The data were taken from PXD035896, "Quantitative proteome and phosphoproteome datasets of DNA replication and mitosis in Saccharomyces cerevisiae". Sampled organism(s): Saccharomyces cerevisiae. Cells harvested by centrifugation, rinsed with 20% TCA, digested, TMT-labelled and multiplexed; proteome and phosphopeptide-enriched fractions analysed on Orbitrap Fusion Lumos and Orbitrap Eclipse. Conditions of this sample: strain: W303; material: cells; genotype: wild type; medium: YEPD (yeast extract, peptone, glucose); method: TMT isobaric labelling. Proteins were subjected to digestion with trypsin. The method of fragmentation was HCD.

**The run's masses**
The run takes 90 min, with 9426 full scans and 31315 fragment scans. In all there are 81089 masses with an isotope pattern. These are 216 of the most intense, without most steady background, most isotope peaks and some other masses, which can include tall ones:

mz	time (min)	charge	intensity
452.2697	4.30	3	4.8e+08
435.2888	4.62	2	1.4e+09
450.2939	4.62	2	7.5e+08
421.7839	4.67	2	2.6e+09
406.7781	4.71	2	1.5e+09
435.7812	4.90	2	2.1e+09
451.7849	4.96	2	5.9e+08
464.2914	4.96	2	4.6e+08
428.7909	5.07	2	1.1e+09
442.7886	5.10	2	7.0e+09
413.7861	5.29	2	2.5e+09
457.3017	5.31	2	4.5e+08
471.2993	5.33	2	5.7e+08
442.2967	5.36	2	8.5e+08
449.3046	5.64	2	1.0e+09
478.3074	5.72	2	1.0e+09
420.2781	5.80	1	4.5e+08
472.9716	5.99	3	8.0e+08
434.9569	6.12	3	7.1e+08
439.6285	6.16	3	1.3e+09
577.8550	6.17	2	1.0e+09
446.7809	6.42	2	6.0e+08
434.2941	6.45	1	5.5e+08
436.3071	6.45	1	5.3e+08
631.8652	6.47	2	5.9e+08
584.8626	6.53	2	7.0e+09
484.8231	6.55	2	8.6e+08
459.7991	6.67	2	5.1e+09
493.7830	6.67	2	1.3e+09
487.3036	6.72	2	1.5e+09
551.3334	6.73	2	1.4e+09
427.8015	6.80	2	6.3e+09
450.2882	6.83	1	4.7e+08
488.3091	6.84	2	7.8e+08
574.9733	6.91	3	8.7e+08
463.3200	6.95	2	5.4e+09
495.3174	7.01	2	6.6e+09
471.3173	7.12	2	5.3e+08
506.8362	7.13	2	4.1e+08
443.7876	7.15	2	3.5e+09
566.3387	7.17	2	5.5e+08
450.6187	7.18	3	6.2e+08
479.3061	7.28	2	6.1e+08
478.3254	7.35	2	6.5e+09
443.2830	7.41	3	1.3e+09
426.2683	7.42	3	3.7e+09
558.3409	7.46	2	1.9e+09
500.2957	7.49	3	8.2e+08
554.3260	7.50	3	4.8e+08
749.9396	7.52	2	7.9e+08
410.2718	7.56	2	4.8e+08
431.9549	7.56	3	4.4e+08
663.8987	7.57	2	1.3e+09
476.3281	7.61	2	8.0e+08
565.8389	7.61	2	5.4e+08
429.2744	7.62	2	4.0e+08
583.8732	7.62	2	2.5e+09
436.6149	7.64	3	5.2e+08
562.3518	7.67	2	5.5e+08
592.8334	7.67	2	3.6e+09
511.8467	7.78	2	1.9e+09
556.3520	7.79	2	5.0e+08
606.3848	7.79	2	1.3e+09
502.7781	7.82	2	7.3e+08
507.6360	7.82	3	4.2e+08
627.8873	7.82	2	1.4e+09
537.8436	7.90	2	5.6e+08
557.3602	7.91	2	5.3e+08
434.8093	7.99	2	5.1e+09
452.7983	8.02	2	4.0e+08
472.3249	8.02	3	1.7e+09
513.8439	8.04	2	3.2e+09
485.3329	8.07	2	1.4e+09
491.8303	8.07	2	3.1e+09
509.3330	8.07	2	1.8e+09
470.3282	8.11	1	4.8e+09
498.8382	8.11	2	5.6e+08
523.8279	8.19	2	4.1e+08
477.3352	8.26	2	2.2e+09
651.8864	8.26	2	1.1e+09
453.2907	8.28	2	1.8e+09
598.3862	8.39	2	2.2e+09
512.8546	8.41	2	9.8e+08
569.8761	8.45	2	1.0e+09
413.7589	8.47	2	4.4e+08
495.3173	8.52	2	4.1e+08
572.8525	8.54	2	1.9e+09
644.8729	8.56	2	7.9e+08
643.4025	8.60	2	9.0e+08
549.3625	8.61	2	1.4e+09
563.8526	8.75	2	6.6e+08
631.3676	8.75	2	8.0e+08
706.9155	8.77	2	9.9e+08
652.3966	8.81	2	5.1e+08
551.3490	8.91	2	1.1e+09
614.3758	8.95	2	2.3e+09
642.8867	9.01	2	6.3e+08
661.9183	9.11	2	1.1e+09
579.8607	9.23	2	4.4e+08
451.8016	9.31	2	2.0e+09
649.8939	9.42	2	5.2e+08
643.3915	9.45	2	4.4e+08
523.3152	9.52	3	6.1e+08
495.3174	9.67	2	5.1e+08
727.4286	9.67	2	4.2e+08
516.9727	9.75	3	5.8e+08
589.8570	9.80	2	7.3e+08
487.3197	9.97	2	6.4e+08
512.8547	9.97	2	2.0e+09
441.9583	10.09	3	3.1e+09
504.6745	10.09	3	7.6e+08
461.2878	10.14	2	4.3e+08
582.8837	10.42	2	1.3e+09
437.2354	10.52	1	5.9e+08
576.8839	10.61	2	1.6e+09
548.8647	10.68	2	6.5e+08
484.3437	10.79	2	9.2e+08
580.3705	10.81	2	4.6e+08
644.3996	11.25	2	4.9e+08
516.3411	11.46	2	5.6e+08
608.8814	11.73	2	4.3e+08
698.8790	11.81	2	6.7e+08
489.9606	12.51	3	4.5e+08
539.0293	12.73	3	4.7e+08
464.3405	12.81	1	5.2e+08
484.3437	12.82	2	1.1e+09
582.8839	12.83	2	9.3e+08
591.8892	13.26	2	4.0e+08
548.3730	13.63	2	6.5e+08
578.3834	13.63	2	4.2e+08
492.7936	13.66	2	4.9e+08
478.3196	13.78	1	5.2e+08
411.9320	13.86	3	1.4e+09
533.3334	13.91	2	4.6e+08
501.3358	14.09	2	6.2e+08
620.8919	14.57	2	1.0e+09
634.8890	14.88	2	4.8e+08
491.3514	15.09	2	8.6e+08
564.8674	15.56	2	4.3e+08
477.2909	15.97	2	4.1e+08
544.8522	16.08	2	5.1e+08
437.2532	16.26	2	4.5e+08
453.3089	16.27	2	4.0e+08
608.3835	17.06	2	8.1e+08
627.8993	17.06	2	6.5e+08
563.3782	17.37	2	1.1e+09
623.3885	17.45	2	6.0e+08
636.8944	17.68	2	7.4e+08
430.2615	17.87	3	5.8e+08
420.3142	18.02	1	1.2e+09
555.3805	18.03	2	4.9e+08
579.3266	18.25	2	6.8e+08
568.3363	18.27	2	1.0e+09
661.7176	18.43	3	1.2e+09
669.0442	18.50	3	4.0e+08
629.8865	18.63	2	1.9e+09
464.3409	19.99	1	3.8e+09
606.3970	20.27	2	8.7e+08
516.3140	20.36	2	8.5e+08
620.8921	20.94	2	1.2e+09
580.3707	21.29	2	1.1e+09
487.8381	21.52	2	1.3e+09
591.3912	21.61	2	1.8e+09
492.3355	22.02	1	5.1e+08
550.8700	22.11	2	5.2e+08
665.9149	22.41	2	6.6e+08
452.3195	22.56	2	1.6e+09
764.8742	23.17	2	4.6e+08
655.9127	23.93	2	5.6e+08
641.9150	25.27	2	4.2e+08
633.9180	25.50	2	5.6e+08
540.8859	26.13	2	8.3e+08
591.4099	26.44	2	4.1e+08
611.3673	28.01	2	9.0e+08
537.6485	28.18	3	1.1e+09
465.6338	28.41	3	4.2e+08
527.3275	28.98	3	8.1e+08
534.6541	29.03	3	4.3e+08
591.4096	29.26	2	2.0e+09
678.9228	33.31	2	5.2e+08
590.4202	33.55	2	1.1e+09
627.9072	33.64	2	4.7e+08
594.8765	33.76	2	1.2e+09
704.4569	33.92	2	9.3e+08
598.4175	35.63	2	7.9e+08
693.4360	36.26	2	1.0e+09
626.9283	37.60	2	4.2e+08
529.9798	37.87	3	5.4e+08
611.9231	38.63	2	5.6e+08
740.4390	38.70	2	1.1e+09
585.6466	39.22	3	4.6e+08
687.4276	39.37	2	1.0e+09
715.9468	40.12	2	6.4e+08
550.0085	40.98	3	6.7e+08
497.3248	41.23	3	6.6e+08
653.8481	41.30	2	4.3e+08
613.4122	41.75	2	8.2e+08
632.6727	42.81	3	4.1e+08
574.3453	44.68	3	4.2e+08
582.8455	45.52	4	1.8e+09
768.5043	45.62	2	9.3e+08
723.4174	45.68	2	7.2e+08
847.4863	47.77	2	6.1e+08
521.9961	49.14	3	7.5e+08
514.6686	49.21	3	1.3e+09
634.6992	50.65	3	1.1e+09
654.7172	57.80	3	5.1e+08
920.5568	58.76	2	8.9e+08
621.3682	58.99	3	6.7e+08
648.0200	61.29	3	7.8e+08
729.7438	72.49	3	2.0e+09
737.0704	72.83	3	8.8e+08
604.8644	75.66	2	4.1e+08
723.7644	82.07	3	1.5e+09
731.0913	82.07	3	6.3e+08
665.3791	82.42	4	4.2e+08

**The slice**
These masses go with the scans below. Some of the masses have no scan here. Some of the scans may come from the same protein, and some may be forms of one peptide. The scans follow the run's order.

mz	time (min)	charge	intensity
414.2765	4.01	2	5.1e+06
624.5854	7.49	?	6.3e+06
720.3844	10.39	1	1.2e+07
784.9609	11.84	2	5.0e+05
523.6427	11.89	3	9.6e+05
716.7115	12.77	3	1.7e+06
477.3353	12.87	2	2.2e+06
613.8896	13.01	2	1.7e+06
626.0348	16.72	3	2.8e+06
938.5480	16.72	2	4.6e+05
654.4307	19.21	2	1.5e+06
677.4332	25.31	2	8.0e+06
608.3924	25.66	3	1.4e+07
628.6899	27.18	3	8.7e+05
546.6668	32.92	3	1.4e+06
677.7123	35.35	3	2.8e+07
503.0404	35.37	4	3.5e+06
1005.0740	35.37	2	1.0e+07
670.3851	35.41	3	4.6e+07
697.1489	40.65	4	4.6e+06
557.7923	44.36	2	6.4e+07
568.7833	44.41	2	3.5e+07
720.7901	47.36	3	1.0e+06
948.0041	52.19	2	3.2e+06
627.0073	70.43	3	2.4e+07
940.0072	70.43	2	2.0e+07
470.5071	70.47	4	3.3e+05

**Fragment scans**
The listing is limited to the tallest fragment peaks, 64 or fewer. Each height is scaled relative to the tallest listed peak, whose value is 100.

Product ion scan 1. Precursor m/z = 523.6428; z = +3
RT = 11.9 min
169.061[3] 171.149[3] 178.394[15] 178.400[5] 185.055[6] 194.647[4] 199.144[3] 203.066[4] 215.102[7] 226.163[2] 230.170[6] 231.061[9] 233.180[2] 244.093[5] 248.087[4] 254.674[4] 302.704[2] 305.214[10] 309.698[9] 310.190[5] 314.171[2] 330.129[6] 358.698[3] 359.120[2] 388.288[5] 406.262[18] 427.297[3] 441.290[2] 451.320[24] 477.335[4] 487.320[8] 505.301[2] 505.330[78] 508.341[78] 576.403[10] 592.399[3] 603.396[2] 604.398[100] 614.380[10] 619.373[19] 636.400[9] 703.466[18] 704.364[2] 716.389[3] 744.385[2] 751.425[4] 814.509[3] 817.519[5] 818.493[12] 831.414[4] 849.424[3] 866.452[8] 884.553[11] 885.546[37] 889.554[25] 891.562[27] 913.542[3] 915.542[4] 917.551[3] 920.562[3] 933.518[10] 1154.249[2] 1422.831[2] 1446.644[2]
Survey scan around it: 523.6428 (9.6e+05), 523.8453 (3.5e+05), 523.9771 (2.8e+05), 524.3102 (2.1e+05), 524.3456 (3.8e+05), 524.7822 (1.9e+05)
Peak annotations: 451.32 [y(1)], 226.16 [y(1) 2+], 508.34 [y(2)], 254.67 [y(2) 2+], 636.40 [y(3)], 751.43 [y(4)], 866.45 [y(5)], 406.26 [b(1)], 505.33 [b(2)], 604.40 [b(3)], 703.47 [b(4)], 818.49 [b(5)], 933.52 [b(6)], 619.37 [y(3)-NH3], 310.19 [y(3)-NH3 2+], 849.42 [y(5)-NH3], 487.32 [b(2)-H2O], 477.34 [a(2)], 576.40 [a(3)], 171.15 [VV-CO internal], 199.14 [VV internal], 203.07 [DD-CO internal], 215.10 [VD internal], 231.06 [DD internal], 244.09 [DQ internal], 314.17 [VVD internal], 330.13 [VDD internal], 359.12 [DDQ internal], 305.21 [whole tag]
Match: (tmtpro)-TVVVDDQGK(tmtpro)
Probability correct: 0.99
Not ruled out: n/a
Protein: Pre-rRNA-processing protein PNO1 (PNO1, Q99216)

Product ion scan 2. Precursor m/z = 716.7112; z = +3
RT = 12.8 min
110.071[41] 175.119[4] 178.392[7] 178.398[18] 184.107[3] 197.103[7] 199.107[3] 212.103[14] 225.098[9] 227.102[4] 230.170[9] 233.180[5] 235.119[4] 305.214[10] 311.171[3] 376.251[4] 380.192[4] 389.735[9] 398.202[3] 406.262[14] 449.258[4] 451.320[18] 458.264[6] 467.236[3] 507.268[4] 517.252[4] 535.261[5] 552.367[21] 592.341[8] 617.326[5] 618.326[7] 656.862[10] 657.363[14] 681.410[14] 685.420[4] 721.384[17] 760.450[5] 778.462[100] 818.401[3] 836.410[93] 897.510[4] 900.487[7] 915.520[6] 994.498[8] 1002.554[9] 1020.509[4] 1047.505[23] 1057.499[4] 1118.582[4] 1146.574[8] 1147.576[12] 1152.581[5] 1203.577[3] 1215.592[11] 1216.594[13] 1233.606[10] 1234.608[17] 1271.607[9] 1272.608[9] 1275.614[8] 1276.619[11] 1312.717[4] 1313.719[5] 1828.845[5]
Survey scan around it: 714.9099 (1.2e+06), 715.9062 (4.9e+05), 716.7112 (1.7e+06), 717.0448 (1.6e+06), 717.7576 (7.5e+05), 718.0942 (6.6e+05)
Peak annotations: 451.32 [y(1)], 552.37 [y(2)], 681.41 [y(3)], 778.46 [y(4)], 389.74 [y(4) 2+], 915.52 [y(5)], 458.26 [y(5) 2+], 1002.55 [y(6)], 1312.72 [y(9)], 656.86 [y(9) 2+], 406.26 [b(1)], 592.34 [b(2)], 721.38 [b(3)], 836.41 [b(4)], 1047.51 [b(6)], 1146.57 [b(7)], 1233.61 [b(8)], 760.45 [y(4)-H2O], 897.51 [y(5)-H2O], 449.26 [y(5)-H2O 2+], 818.40 [b(4)-H2O], 1215.59 [b(8)-H2O], 1118.58 [a(7)], 184.11 [PN-CO internal], 197.10 [SH-CO internal], 199.11 [PE-CO internal], 212.10 [PN internal], 225.10 [SH internal], 227.10 [PE internal], 235.12 [HP internal], 311.17 [PNV internal], 398.20 [PNVS internal], 535.26 [PNVSH internal], 110.07 [H immonium], 305.21 [whole tag], 657.36 [y(9) 2+ 13C], 1216.59 [b(8)-H2O 13C], 1313.72 [y(9) 13C]
Match: (tmtpro)-TWEDPNVSHPETK(tmtpro)
Probability correct: 0.99
Not ruled out: n/a
Protein: Inorganic pyrophosphatase (IPP1, P00817)

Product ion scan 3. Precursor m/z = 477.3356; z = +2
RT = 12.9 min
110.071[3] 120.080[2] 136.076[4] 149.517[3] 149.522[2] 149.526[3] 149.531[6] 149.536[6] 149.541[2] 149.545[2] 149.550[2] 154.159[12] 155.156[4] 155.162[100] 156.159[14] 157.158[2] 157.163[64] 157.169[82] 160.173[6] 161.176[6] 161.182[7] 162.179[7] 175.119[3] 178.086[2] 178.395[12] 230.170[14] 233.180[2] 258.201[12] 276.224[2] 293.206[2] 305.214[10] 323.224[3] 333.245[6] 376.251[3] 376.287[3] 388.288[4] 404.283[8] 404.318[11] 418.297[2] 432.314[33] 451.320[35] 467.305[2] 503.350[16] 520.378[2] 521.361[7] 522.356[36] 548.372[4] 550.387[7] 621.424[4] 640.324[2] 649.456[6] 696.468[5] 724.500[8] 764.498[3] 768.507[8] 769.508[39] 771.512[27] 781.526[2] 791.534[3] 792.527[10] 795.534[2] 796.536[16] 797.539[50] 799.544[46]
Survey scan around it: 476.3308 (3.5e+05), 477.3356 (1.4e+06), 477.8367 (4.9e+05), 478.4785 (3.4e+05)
Peak annotations: none made
Match: no confident match

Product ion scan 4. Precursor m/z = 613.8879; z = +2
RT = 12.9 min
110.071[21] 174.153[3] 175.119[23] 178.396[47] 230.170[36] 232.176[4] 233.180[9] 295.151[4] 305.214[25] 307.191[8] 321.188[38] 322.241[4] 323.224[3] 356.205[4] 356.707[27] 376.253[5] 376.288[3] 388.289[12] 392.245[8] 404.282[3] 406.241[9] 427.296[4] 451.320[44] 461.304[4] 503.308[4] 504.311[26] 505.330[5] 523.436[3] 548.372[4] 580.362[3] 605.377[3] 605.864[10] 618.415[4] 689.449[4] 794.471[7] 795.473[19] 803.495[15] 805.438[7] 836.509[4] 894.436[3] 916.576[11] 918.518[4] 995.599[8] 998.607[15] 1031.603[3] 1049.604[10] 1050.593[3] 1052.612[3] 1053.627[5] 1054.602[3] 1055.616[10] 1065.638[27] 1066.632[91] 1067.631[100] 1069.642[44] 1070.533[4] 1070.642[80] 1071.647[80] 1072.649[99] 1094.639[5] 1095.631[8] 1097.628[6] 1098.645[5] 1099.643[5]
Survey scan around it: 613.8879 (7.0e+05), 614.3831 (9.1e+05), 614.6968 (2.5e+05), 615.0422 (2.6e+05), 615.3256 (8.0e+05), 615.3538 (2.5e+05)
Peak annotations: none made
Match: not identified

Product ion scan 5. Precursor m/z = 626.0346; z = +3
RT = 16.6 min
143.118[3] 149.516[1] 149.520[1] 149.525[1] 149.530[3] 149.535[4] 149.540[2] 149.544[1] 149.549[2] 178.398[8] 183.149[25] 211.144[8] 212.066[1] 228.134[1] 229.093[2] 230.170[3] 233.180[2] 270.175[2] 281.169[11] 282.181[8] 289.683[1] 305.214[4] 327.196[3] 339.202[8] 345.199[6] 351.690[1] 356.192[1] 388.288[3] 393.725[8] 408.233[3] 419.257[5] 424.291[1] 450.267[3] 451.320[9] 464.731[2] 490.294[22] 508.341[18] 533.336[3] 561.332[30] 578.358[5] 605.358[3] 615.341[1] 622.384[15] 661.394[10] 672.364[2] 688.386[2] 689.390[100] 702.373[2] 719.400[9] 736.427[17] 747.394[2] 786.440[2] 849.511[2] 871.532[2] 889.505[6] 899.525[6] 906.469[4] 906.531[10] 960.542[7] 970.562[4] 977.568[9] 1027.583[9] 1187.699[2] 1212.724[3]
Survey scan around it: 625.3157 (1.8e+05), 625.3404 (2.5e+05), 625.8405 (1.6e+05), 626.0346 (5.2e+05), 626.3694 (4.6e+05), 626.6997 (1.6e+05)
Peak annotations: 451.32 [y(1)], 508.34 [y(2)], 622.38 [y(3)], 736.43 [y(4)], 849.51 [y(5)], 906.53 [y(6)], 977.57 [y(7)], 1187.70 [y(9)], 419.26 [b(1)], 490.29 [b(2)], 561.33 [b(3)], 689.39 [b(4)], 786.44 [b(5)], 899.53 [b(6)], 970.56 [b(7)], 1027.58 [b(8)], 605.36 [y(3)-NH3], 719.40 [y(4)-NH3], 889.51 [y(6)-NH3], 960.54 [y(7)-NH3], 672.36 [b(4)-NH3], 533.34 [a(3)], 661.39 [a(4)], 871.53 [a(6)], 183.15 [PI-CO internal], 211.14 [PI internal], 228.13 [LN internal], 229.09 [NN internal], 282.18 [PIA internal], 339.20 [QPI internal], 356.19 [AGLN internal], 305.21 [whole tag]
Match: (tmtpro)-NAAQPIAGLNNGK(tmtpro)
Probability correct: 0.99
Not ruled out: n/a
Protein: Protein HOR7 (HOR7, Q05827)

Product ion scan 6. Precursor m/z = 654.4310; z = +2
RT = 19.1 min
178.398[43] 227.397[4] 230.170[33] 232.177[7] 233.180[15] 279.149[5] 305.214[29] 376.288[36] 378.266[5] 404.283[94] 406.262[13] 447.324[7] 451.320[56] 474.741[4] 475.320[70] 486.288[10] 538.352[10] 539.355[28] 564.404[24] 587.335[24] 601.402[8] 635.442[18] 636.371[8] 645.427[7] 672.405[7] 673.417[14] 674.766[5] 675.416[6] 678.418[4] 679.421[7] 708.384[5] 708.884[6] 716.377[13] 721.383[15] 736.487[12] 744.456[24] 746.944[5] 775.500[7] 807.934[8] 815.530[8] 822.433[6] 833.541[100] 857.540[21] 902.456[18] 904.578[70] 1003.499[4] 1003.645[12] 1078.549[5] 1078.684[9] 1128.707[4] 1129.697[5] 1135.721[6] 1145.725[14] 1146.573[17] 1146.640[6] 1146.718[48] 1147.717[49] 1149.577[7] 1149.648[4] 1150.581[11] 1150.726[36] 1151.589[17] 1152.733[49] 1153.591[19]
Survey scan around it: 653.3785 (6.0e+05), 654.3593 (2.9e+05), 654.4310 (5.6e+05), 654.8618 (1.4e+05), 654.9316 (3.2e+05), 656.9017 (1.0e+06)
Peak annotations: 451.32 [y(1)], 564.40 [y(2)], 635.44 [y(3)], 736.49 [y(4)], 833.54 [y(5)], 904.58 [y(6)], 404.28 [b(1)], 475.32 [b(2)], 673.42 [b(4)], 744.46 [b(5)], 857.54 [b(6)], 815.53 [y(5)-H2O], 376.29 [a(1)], 447.32 [a(2)], 645.43 [precursor-H2O 2+], 305.21 [whole tag]
Match: (tmtpro)-VAPTALK(tmtpro)
Probability correct: 0.99
Not ruled out: n/a
Protein: Pre-rRNA-processing protein PNO1 (PNO1, Q99216)

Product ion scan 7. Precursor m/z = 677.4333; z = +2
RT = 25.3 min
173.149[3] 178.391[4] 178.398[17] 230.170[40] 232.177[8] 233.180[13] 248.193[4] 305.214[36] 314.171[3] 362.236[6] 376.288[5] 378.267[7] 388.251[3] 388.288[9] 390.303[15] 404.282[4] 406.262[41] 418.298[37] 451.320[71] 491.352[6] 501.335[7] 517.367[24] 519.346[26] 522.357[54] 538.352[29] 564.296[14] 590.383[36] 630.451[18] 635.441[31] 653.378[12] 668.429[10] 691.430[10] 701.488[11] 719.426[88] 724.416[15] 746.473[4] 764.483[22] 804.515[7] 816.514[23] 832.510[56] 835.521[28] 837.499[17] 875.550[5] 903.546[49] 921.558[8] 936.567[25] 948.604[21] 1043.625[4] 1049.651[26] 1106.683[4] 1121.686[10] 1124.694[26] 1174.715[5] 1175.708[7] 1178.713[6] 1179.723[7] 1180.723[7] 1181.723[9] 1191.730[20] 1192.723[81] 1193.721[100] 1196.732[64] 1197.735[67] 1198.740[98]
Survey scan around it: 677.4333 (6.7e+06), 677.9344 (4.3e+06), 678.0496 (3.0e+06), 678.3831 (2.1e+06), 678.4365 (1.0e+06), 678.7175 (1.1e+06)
Peak annotations: 451.32 [y(1)], 538.35 [y(2)], 653.38 [y(3)], 724.42 [y(4)], 837.50 [y(5)], 936.57 [y(6)], 418.30 [b(1)], 517.37 [b(2)], 630.45 [b(3)], 701.49 [b(4)], 816.51 [b(5)], 903.55 [b(6)], 390.30 [a(1)], 875.55 [a(6)], 668.43 [precursor-H2O 2+], 305.21 [whole tag]
Match: (tmtpro)-IVLADSK(tmtpro)
Probability correct: 0.99
Not ruled out: n/a
Protein: Pre-rRNA-processing protein PNO1 (PNO1, Q99216)

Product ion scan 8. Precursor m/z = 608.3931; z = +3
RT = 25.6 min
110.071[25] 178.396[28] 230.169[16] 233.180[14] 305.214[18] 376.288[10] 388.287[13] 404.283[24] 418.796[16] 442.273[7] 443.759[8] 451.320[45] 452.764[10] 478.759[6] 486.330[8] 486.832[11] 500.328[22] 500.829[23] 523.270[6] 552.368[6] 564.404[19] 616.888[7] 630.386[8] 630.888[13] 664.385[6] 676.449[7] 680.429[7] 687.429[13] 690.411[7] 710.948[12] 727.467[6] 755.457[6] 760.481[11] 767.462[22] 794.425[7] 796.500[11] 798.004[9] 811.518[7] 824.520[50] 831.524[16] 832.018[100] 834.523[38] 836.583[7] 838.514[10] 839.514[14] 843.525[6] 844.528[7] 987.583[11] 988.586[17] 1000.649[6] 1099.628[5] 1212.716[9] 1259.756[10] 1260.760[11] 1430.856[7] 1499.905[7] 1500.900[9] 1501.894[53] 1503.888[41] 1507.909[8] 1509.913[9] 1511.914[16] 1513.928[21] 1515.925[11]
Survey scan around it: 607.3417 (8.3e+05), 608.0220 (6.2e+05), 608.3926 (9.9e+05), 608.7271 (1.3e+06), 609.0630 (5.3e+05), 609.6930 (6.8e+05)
Peak annotations: 451.32 [y(1)], 564.40 [y(2)], 727.47 [y(3)], 824.52 [y(4)], 987.58 [y(5)], 404.28 [b(1)], 836.58 [b(2)], 418.80 [b(2) 2+], 500.33 [b(3) 2+], 1259.76 [b(5)], 630.39 [b(5) 2+], 376.29 [a(1)], 305.21 [whole tag], 500.83 [b(3) 2+ 13C], 1260.76 [b(5) 13C]
Match: (tmtpro)-VK(tmtpro)YPYIK(tmtpro)
Probability correct: 0.99
Not ruled out: n/a
Protein: Co-chaperone protein SBA1 (SBA1, P28707)

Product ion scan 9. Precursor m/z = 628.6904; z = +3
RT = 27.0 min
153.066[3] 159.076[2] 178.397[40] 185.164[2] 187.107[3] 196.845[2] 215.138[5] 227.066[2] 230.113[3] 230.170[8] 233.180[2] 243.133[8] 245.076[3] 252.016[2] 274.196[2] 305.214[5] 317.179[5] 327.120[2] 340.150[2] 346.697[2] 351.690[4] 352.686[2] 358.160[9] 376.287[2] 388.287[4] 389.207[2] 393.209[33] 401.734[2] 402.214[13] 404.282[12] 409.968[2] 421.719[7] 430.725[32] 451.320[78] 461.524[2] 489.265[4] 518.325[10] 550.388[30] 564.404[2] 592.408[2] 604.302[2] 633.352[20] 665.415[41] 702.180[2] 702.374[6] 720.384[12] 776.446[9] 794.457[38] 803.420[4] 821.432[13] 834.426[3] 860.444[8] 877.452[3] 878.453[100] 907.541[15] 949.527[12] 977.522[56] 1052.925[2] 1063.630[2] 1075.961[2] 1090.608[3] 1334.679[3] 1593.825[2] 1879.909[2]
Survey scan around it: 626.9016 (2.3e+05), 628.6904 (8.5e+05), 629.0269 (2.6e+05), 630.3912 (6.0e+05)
Peak annotations: 451.32 [y(1)], 550.39 [y(2)], 665.42 [y(3)], 794.46 [y(4)], 907.54 [y(5)], 1063.63 [y(7)], 404.28 [b(1)], 518.33 [b(2)], 633.35 [b(3)], 720.38 [b(4)], 821.43 [b(5)], 878.45 [b(6)], 977.52 [b(7)], 1090.61 [b(8)], 1334.68 [b(10)], 776.45 [y(4)-H2O], 702.37 [b(4)-H2O], 803.42 [b(5)-H2O], 860.44 [b(6)-H2O], 376.29 [a(1)], 949.53 [a(7)], 159.08 [TG internal], 215.14 [IE-CO internal], 227.07 [ED-H2O internal], 243.13 [IE internal], 245.08 [ED internal], 340.15 [IED-H2O internal], 358.16 [IED internal], 305.21 [whole tag]
Match: (tmtpro)-VNDSTGVIEDVK(tmtpro)
Probability correct: 0.99
Not ruled out: n/a
Protein: Iron sulfur cluster assembly protein 1, mitochondrial (ISU1, Q03020)

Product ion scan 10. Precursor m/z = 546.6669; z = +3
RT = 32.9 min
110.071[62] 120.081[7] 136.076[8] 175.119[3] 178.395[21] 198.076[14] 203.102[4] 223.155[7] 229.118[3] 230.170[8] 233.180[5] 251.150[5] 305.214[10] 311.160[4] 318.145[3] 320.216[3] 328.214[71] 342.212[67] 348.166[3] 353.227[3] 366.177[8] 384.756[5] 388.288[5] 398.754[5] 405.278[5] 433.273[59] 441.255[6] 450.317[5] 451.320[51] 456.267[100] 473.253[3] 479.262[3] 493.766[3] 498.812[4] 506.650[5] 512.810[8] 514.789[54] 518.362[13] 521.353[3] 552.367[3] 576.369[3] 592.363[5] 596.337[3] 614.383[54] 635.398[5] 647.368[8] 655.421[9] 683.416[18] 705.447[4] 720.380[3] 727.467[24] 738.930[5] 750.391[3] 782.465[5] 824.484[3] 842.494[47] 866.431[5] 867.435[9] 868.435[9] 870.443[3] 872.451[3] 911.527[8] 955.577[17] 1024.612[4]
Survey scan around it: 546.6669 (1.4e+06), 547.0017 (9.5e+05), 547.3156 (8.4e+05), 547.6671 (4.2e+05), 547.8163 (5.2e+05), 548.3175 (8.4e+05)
Peak annotations: 451.32 [y(1)], 614.38 [y(2)], 727.47 [y(3)], 842.49 [y(4)], 955.58 [y(5)], 433.27 [b(1)], 683.42 [b(3)], 342.21 [b(3) 2+], 398.75 [b(4) 2+], 911.53 [b(5)], 456.27 [b(5) 2+], 1024.61 [b(6)], 512.81 [b(6) 2+], 824.48 [y(4)-H2O], 405.28 [a(1)], 518.36 [a(2)], 655.42 [a(3)], 223.16 [LH-CO internal], 229.12 [ID internal], 251.15 [LH internal], 366.18 [HID internal], 479.26 [LHID internal], 110.07 [H immonium], 136.08 [Y immonium], 305.21 [whole tag]
Match: (tmtpro)-QLHIDLYK(tmtpro)
Probability correct: 0.99
Not ruled out: n/a
Protein: Co-chaperone protein SBA1 (SBA1, P28707)

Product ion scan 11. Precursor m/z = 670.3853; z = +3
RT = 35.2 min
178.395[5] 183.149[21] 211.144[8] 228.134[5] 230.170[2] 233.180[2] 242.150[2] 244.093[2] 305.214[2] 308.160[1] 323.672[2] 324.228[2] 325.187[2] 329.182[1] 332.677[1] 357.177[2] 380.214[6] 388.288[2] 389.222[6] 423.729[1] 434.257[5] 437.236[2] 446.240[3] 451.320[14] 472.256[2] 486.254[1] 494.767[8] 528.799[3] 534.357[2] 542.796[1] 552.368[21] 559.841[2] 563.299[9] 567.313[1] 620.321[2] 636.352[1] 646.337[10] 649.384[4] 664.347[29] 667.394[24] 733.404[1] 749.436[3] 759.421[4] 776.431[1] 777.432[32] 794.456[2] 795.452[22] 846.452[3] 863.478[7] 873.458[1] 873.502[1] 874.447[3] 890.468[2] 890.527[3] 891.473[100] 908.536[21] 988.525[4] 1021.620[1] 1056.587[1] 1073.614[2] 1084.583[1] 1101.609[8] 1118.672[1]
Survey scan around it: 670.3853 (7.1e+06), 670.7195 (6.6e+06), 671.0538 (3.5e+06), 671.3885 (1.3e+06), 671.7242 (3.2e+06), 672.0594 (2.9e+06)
Peak annotations: 451.32 [y(1)], 552.37 [y(2)], 667.39 [y(3)], 795.45 [y(4)], 908.54 [y(5)], 1021.62 [y(6)], 1118.67 [y(7)], 559.84 [y(7) 2+], 434.26 [b(1)], 563.30 [b(2)], 664.35 [b(3)], 777.43 [b(4)], 891.47 [b(5)], 988.53 [b(6)], 1101.61 [b(7)], 534.36 [y(2)-H2O], 649.38 [y(3)-H2O], 389.22 [y(4)-H2O 2+], 890.53 [y(5)-H2O], 646.34 [b(3)-H2O], 759.42 [b(4)-H2O], 873.46 [b(5)-H2O], 874.45 [b(5)-NH3], 1084.58 [b(7)-NH3], 636.35 [a(3)], 749.44 [a(4)], 863.48 [a(5)], 1073.61 [a(7)], 183.15 [PI-CO internal], 211.14 [PI internal], 228.13 [LN internal], 242.15 [IQ internal], 244.09 [QD internal], 324.23 [PII internal], 325.19 [LNP internal], 329.18 [TLN internal], 357.18 [IQD internal], 567.31 [PIIQD internal], 305.21 [whole tag]
Match: (tmtpro)-EETLNPIIQDTK(tmtpro)
Probability correct: 0.99
Not ruled out: n/a
Protein: Inorganic pyrophosphatase (IPP1, P00817)

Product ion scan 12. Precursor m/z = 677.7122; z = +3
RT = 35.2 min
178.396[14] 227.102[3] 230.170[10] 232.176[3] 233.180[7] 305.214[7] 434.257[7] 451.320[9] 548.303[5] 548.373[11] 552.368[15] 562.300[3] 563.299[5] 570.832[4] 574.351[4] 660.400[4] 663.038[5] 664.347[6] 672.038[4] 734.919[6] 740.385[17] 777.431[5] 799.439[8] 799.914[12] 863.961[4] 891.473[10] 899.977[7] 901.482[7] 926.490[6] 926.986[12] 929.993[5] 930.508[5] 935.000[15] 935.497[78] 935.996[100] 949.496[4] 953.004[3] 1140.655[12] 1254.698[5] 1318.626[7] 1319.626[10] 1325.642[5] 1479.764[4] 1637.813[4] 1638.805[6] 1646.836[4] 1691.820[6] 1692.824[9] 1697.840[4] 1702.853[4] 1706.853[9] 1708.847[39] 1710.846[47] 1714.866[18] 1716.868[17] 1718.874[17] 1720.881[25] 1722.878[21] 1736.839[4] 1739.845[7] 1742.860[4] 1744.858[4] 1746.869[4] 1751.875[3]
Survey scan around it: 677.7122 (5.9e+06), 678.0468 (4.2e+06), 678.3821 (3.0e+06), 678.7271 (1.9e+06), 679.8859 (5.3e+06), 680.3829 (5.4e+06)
Peak annotations: 451.32 [y(1)], 552.37 [y(2)], 1140.66 [y(7)], 570.83 [y(7) 2+], 1254.70 [y(8)], 734.92 [y(10) 2+], 799.44 [y(11) 2+], 434.26 [b(1)], 563.30 [b(2)], 664.35 [b(3)], 777.43 [b(4)], 891.47 [b(5)], 1479.76 [b(10)], 672.04 [precursor-NH3 3+], 305.21 [whole tag]
Match: (tmtpro)-EETLNPIIQDTK(tmtpro) with a sodium ion in place of a proton (+21.982 Da); the site is not settled
Probability correct: 0.40
Not ruled out: none of these - 0.60
Protein: Inorganic pyrophosphatase (IPP1, P00817), if the peptide is right

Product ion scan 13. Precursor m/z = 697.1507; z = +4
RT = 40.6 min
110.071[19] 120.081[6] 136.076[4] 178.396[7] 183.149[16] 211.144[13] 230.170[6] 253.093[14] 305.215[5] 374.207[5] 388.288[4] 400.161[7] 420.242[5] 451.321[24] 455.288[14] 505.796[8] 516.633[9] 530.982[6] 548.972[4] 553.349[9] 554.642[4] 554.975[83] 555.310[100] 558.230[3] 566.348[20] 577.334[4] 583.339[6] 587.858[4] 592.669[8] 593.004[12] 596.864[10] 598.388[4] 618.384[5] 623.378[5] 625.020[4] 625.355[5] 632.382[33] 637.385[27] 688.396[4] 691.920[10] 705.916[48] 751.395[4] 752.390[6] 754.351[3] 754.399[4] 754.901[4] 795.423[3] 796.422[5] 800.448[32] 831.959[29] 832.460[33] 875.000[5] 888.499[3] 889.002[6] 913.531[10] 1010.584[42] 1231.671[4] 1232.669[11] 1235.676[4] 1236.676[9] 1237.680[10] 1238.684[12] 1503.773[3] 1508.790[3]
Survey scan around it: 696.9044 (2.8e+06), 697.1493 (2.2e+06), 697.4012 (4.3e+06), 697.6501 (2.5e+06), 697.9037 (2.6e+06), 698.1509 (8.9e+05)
Peak annotations: 451.32 [y(1)], 566.35 [y(2)], 637.39 [y(3)], 800.45 [y(4)], 913.53 [y(5)], 1010.58 [y(6)], 505.80 [y(6) 2+], 420.24 [b(1)], 455.29 [b(3) 2+], 553.35 [b(5) 2+], 596.86 [b(6) 2+], 632.38 [b(7) 2+], 705.92 [b(8) 2+], 516.63 [b(9) 3+], 831.96 [b(10) 2+], 554.98 [b(10) 3+], 888.50 [b(11) 2+], 592.67 [b(11) 3+], 625.02 [b(12) 3+], 587.86 [b(6)-H2O 2+], 623.38 [b(7)-H2O 2+], 183.15 [IP-CO internal], 211.14 [IP internal], 253.09 [HD internal], 374.21 [PLY internal], 400.16 [FHD internal], 110.07 [H immonium], 120.08 [F immonium], 136.08 [Y immonium], 305.22 [whole tag], 555.31 [b(10) 3+ 13C], 593.00 [b(11) 3+ 13C], 625.36 [b(12) 3+ 13C], 832.46 [b(10) 2+ 13C], 889.00 [b(11) 2+ 13C]
Match: (tmtpro)-DGK(tmtpro)PVSAFHDIPLYADK(tmtpro)
Probability correct: 0.99
Not ruled out: n/a
Protein: Inorganic pyrophosphatase (IPP1, P00817)

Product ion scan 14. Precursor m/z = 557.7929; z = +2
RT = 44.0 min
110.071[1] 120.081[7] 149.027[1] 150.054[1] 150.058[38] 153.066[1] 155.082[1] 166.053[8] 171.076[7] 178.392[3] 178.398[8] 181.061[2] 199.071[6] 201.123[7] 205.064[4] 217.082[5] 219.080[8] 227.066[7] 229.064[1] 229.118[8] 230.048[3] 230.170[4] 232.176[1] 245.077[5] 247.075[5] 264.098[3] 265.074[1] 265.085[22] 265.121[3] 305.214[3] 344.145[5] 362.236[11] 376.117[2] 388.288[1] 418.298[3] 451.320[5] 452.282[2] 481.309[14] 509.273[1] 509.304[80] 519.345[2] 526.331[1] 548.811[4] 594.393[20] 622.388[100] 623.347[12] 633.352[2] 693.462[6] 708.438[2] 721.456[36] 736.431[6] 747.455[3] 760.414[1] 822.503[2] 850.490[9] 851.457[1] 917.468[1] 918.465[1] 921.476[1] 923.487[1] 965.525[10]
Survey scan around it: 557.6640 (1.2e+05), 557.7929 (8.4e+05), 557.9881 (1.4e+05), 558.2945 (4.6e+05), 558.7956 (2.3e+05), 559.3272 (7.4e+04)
Peak annotations: 150.06 [y(1)], 265.09 [y(2)], 362.24 [b(1)], 509.30 [b(2)], 622.39 [b(3)], 721.46 [b(4)], 965.53 [b(6)], 247.08 [y(2)-H2O], 376.12 [y(3)-H2O], 481.31 [a(2)], 594.39 [a(3)], 693.46 [a(4)], 201.12 [VE-CO internal], 217.08 [ED-CO internal], 227.07 [ED-H2O internal], 229.12 [VE internal], 245.08 [ED internal], 344.15 [VED internal], 120.08 [F immonium], 305.21 [whole tag]
Match: (tmtpro)-GFIVEDM
Probability correct: 0.99
Not ruled out: n/a
Protein: Large ribosomal subunit protein uL6B (RPL9B, P51401)

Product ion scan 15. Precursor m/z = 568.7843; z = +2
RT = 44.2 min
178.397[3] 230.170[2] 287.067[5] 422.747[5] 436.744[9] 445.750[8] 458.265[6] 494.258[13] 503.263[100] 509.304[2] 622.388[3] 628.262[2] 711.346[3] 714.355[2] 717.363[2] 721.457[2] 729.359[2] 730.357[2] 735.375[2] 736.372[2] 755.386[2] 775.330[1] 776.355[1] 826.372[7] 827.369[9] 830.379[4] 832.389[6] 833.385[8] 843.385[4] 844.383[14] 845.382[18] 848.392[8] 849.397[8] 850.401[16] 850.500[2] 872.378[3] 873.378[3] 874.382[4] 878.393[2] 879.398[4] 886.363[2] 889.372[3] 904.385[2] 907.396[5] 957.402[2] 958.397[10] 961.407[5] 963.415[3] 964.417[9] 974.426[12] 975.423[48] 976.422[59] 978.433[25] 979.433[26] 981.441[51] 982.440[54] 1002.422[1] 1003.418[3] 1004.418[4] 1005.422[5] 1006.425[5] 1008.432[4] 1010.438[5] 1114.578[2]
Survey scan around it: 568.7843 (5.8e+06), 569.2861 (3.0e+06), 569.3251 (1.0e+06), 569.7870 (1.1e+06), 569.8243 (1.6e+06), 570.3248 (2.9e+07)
Peak annotations: 287.07 [y(2)], 628.26 [y(5)], 775.33 [y(6)], 509.30 [b(2)], 622.39 [b(3)], 721.46 [b(4)], 850.50 [b(5)]
Match: (tmtpro)-GFIVEDM with a sodium ion in place of a proton (+21.982 Da) (unlocalised)
Probability correct: 0.40
Not ruled out: none of these - 0.60
Protein: Large ribosomal subunit protein uL6B (RPL9B, P51401), if the peptide is right

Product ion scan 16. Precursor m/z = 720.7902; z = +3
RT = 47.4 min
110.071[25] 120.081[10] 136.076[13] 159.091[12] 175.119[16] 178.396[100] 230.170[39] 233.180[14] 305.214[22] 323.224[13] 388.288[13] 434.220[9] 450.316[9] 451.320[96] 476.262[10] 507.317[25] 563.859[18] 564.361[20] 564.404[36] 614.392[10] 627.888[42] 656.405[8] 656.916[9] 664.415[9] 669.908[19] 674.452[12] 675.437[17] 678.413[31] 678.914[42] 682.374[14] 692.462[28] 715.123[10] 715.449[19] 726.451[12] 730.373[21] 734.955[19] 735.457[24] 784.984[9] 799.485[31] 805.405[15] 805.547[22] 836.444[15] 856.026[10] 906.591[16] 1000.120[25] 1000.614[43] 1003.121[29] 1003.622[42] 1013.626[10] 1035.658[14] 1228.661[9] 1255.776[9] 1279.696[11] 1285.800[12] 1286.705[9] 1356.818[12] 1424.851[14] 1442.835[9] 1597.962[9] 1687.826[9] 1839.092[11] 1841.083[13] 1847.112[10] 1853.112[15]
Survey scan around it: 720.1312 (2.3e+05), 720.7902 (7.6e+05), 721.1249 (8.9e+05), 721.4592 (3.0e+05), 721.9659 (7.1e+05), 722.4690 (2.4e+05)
Peak annotations: 451.32 [y(1)], 564.40 [y(2)], 692.46 [y(3)], 805.55 [y(4)], 906.59 [y(5)], 1013.63 [b(3)], 507.32 [b(3) 2+], 563.86 [b(4) 2+], 627.89 [b(5) 2+], 678.41 [b(6) 2+], 734.96 [b(7) 2+], 674.45 [y(3)-H2O], 675.44 [y(3)-NH3], 120.08 [F immonium], 305.21 [whole tag], 564.36 [b(4) 2+ 13C], 678.91 [b(6) 2+ 13C], 735.46 [b(7) 2+ 13C]
Match: (tmtpro)-K(tmtpro)FELQTIQIK(tmtpro)
Probability correct: 0.99
Not ruled out: n/a
Protein: Lysophosphatidic acid:oleoyl-CoA acyltransferase 1 (LOA1, Q06508)

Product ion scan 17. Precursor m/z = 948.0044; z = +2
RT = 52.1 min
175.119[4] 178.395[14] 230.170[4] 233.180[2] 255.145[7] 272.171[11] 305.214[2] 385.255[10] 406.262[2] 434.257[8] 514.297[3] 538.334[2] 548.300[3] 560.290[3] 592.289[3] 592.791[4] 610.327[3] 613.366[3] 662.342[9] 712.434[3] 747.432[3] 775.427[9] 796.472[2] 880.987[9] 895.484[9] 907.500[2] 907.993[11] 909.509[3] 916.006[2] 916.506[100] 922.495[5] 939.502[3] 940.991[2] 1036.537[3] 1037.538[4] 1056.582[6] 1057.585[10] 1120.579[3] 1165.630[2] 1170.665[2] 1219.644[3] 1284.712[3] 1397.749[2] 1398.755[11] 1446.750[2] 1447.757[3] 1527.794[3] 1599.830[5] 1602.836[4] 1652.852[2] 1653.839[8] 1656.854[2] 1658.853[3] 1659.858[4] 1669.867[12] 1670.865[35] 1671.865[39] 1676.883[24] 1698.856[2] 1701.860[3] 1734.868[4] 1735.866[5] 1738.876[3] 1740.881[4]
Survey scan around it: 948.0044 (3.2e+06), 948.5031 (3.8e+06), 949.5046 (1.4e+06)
Peak annotations: 175.12 [y(1)], 272.17 [y(2)], 385.26 [y(3)], 514.30 [y(4)], 613.37 [y(5)], 712.43 [y(6)], 1120.58 [y(9)], 434.26 [b(1)], 548.30 [b(2)], 662.34 [b(3)], 775.43 [b(4)], 922.50 [b(5)], 1036.54 [b(6)], 255.15 [y(2)-NH3], 909.51 [y(8)-CH4SO], 1056.58 [y(9)-CH4SO], 1397.75 [y(12)-CH4SO], 1446.75 [b(10)-CH4SO], 406.26 [a(1)], 747.43 [a(4)], 916.01 [precursor-CH4SO 2+], 305.21 [whole tag], 1037.54 [b(6) 13C], 1447.76 [b(10)-CH4SO 13C]
Match: (tmtpro)-ENNIFNM(ox)VVEIPR
Probability correct: 0.99
Not ruled out: n/a
Protein: Inorganic pyrophosphatase (IPP1, P00817)

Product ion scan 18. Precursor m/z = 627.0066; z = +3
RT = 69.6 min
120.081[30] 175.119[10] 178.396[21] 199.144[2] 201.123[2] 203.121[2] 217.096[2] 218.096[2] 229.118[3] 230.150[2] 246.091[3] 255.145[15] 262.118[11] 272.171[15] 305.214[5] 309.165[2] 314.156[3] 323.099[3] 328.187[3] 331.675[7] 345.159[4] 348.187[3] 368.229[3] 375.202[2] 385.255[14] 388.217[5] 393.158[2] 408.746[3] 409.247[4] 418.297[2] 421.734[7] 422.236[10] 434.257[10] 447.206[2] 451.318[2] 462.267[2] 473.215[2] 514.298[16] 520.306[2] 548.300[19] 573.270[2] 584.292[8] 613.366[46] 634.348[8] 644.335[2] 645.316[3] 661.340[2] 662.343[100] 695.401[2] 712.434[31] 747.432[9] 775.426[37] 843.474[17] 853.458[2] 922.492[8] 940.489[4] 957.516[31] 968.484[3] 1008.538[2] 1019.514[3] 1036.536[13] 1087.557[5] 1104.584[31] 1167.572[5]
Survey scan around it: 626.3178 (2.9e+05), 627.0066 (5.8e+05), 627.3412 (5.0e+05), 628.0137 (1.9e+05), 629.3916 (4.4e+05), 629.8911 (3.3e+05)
Relative to scan 17, this peptide measures about 16.00 Da lighter. Shared peaks include scan 17's b(5), b(6), y(1), y(2), y(3), y(4), y(5) and y(6). Shifted by that mass: scan 17's y(9) to 1104.58.
Peak annotations: 175.12 [y(1)], 272.17 [y(2)], 385.26 [y(3)], 514.30 [y(4)], 613.37 [y(5)], 712.43 [y(6)], 843.47 [y(7)], 422.24 [y(7) 2+], 957.52 [y(8)], 1104.58 [y(9)], 434.26 [b(1)], 548.30 [b(2)], 662.34 [b(3)], 775.43 [b(4)], 922.49 [b(5)], 1036.54 [b(6)], 1167.57 [b(7)], 255.15 [y(2)-NH3], 368.23 [y(3)-NH3], 695.40 [y(6)-NH3], 940.49 [y(8)-NH3], 1087.56 [y(9)-NH3], 644.34 [b(3)-H2O], 645.32 [b(3)-NH3], 1019.51 [b(6)-NH3], 520.31 [a(2)], 634.35 [a(3)], 747.43 [a(4)], 1008.54 [a(6)], 199.14 [VV internal], 201.12 [VE-CO internal], 218.10 [NM-CO internal], 229.12 [VE internal], 246.09 [NM internal], 262.12 [FN internal], 328.19 [VVE internal], 345.16 [NMV internal], 375.20 [NIF internal], 393.16 [FNM internal], 120.08 [F immonium], 305.21 [whole tag]
Match: (tmtpro)-ENNIFNMVVEIPR
Probability correct: 0.99
Not ruled out: n/a
Protein: Inorganic pyrophosphatase (IPP1, P00817)

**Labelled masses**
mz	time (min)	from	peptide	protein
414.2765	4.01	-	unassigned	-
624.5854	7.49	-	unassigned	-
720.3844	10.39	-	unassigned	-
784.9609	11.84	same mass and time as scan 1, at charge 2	(tmtpro)-TVVVDDQGK(tmtpro)	PNO1
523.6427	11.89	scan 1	(tmtpro)-TVVVDDQGK(tmtpro)	PNO1
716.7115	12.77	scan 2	(tmtpro)-TWEDPNVSHPETK(tmtpro)	IPP1
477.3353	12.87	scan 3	unassigned	-
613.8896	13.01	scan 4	unassigned	-
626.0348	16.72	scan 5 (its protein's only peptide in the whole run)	(tmtpro)-NAAQPIAGLNNGK(tmtpro)	HOR7 (rests on one peptide)
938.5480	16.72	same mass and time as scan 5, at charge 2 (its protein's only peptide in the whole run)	(tmtpro)-NAAQPIAGLNNGK(tmtpro)	HOR7 (rests on one peptide)
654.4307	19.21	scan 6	(tmtpro)-VAPTALK(tmtpro)	PNO1
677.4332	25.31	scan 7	(tmtpro)-IVLADSK(tmtpro)	PNO1
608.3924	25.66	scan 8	(tmtpro)-VK(tmtpro)YPYIK(tmtpro)	SBA1
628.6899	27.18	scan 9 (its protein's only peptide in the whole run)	(tmtpro)-VNDSTGVIEDVK(tmtpro)	ISU1 (rests on one peptide)
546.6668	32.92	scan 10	(tmtpro)-QLHIDLYK(tmtpro)	SBA1
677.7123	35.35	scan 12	(tmtpro)-EETLNPIIQDTK(tmtpro) plus a sodium ion in place of a proton (+21.982 Da), site not determined (only a guess)	IPP1, if the peptide is right
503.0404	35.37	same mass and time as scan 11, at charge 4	(tmtpro)-EETLNPIIQDTK(tmtpro)	IPP1
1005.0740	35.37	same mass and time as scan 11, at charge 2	(tmtpro)-EETLNPIIQDTK(tmtpro)	IPP1
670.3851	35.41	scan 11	(tmtpro)-EETLNPIIQDTK(tmtpro)	IPP1
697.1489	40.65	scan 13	(tmtpro)-DGK(tmtpro)PVSAFHDIPLYADK(tmtpro)	IPP1
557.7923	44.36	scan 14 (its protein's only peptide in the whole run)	(tmtpro)-GFIVEDM	RPL9B (rests on one peptide)
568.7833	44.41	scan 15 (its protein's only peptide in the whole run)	(tmtpro)-GFIVEDM with a sodium ion in place of a proton (+21.982 Da) (unlocalised) (only a guess)	RPL9B, if the peptide is right (rests on one peptide)
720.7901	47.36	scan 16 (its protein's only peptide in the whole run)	(tmtpro)-K(tmtpro)FELQTIQIK(tmtpro)	LOA1 (rests on one peptide)
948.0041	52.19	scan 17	(tmtpro)-ENNIFNM(ox)VVEIPR	IPP1
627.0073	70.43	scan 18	(tmtpro)-ENNIFNMVVEIPR	IPP1
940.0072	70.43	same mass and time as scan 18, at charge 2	(tmtpro)-ENNIFNMVVEIPR	IPP1
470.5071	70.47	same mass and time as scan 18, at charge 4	(tmtpro)-ENNIFNMVVEIPR	IPP1

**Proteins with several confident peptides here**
- Scans 1, 6 and 7: 3 peptides of Pre-rRNA-processing protein PNO1 (PNO1, Q99216). These scans cover residues 2-8, 70-78 and 224-230 of its 274 residues.
- Scans 2, 11, 13, 17 and 18: 4 peptides of Inorganic pyrophosphatase (IPP1, P00817). These scans cover residues 23-52, 63-74 and 100-112 of its 287 residues. Scan 12 may belong here too.
- Scans 8 and 10: 2 peptides of Co-chaperone protein SBA1 (SBA1, P28707). These scans cover residues 66-73 and 112-118 of its 216 residues.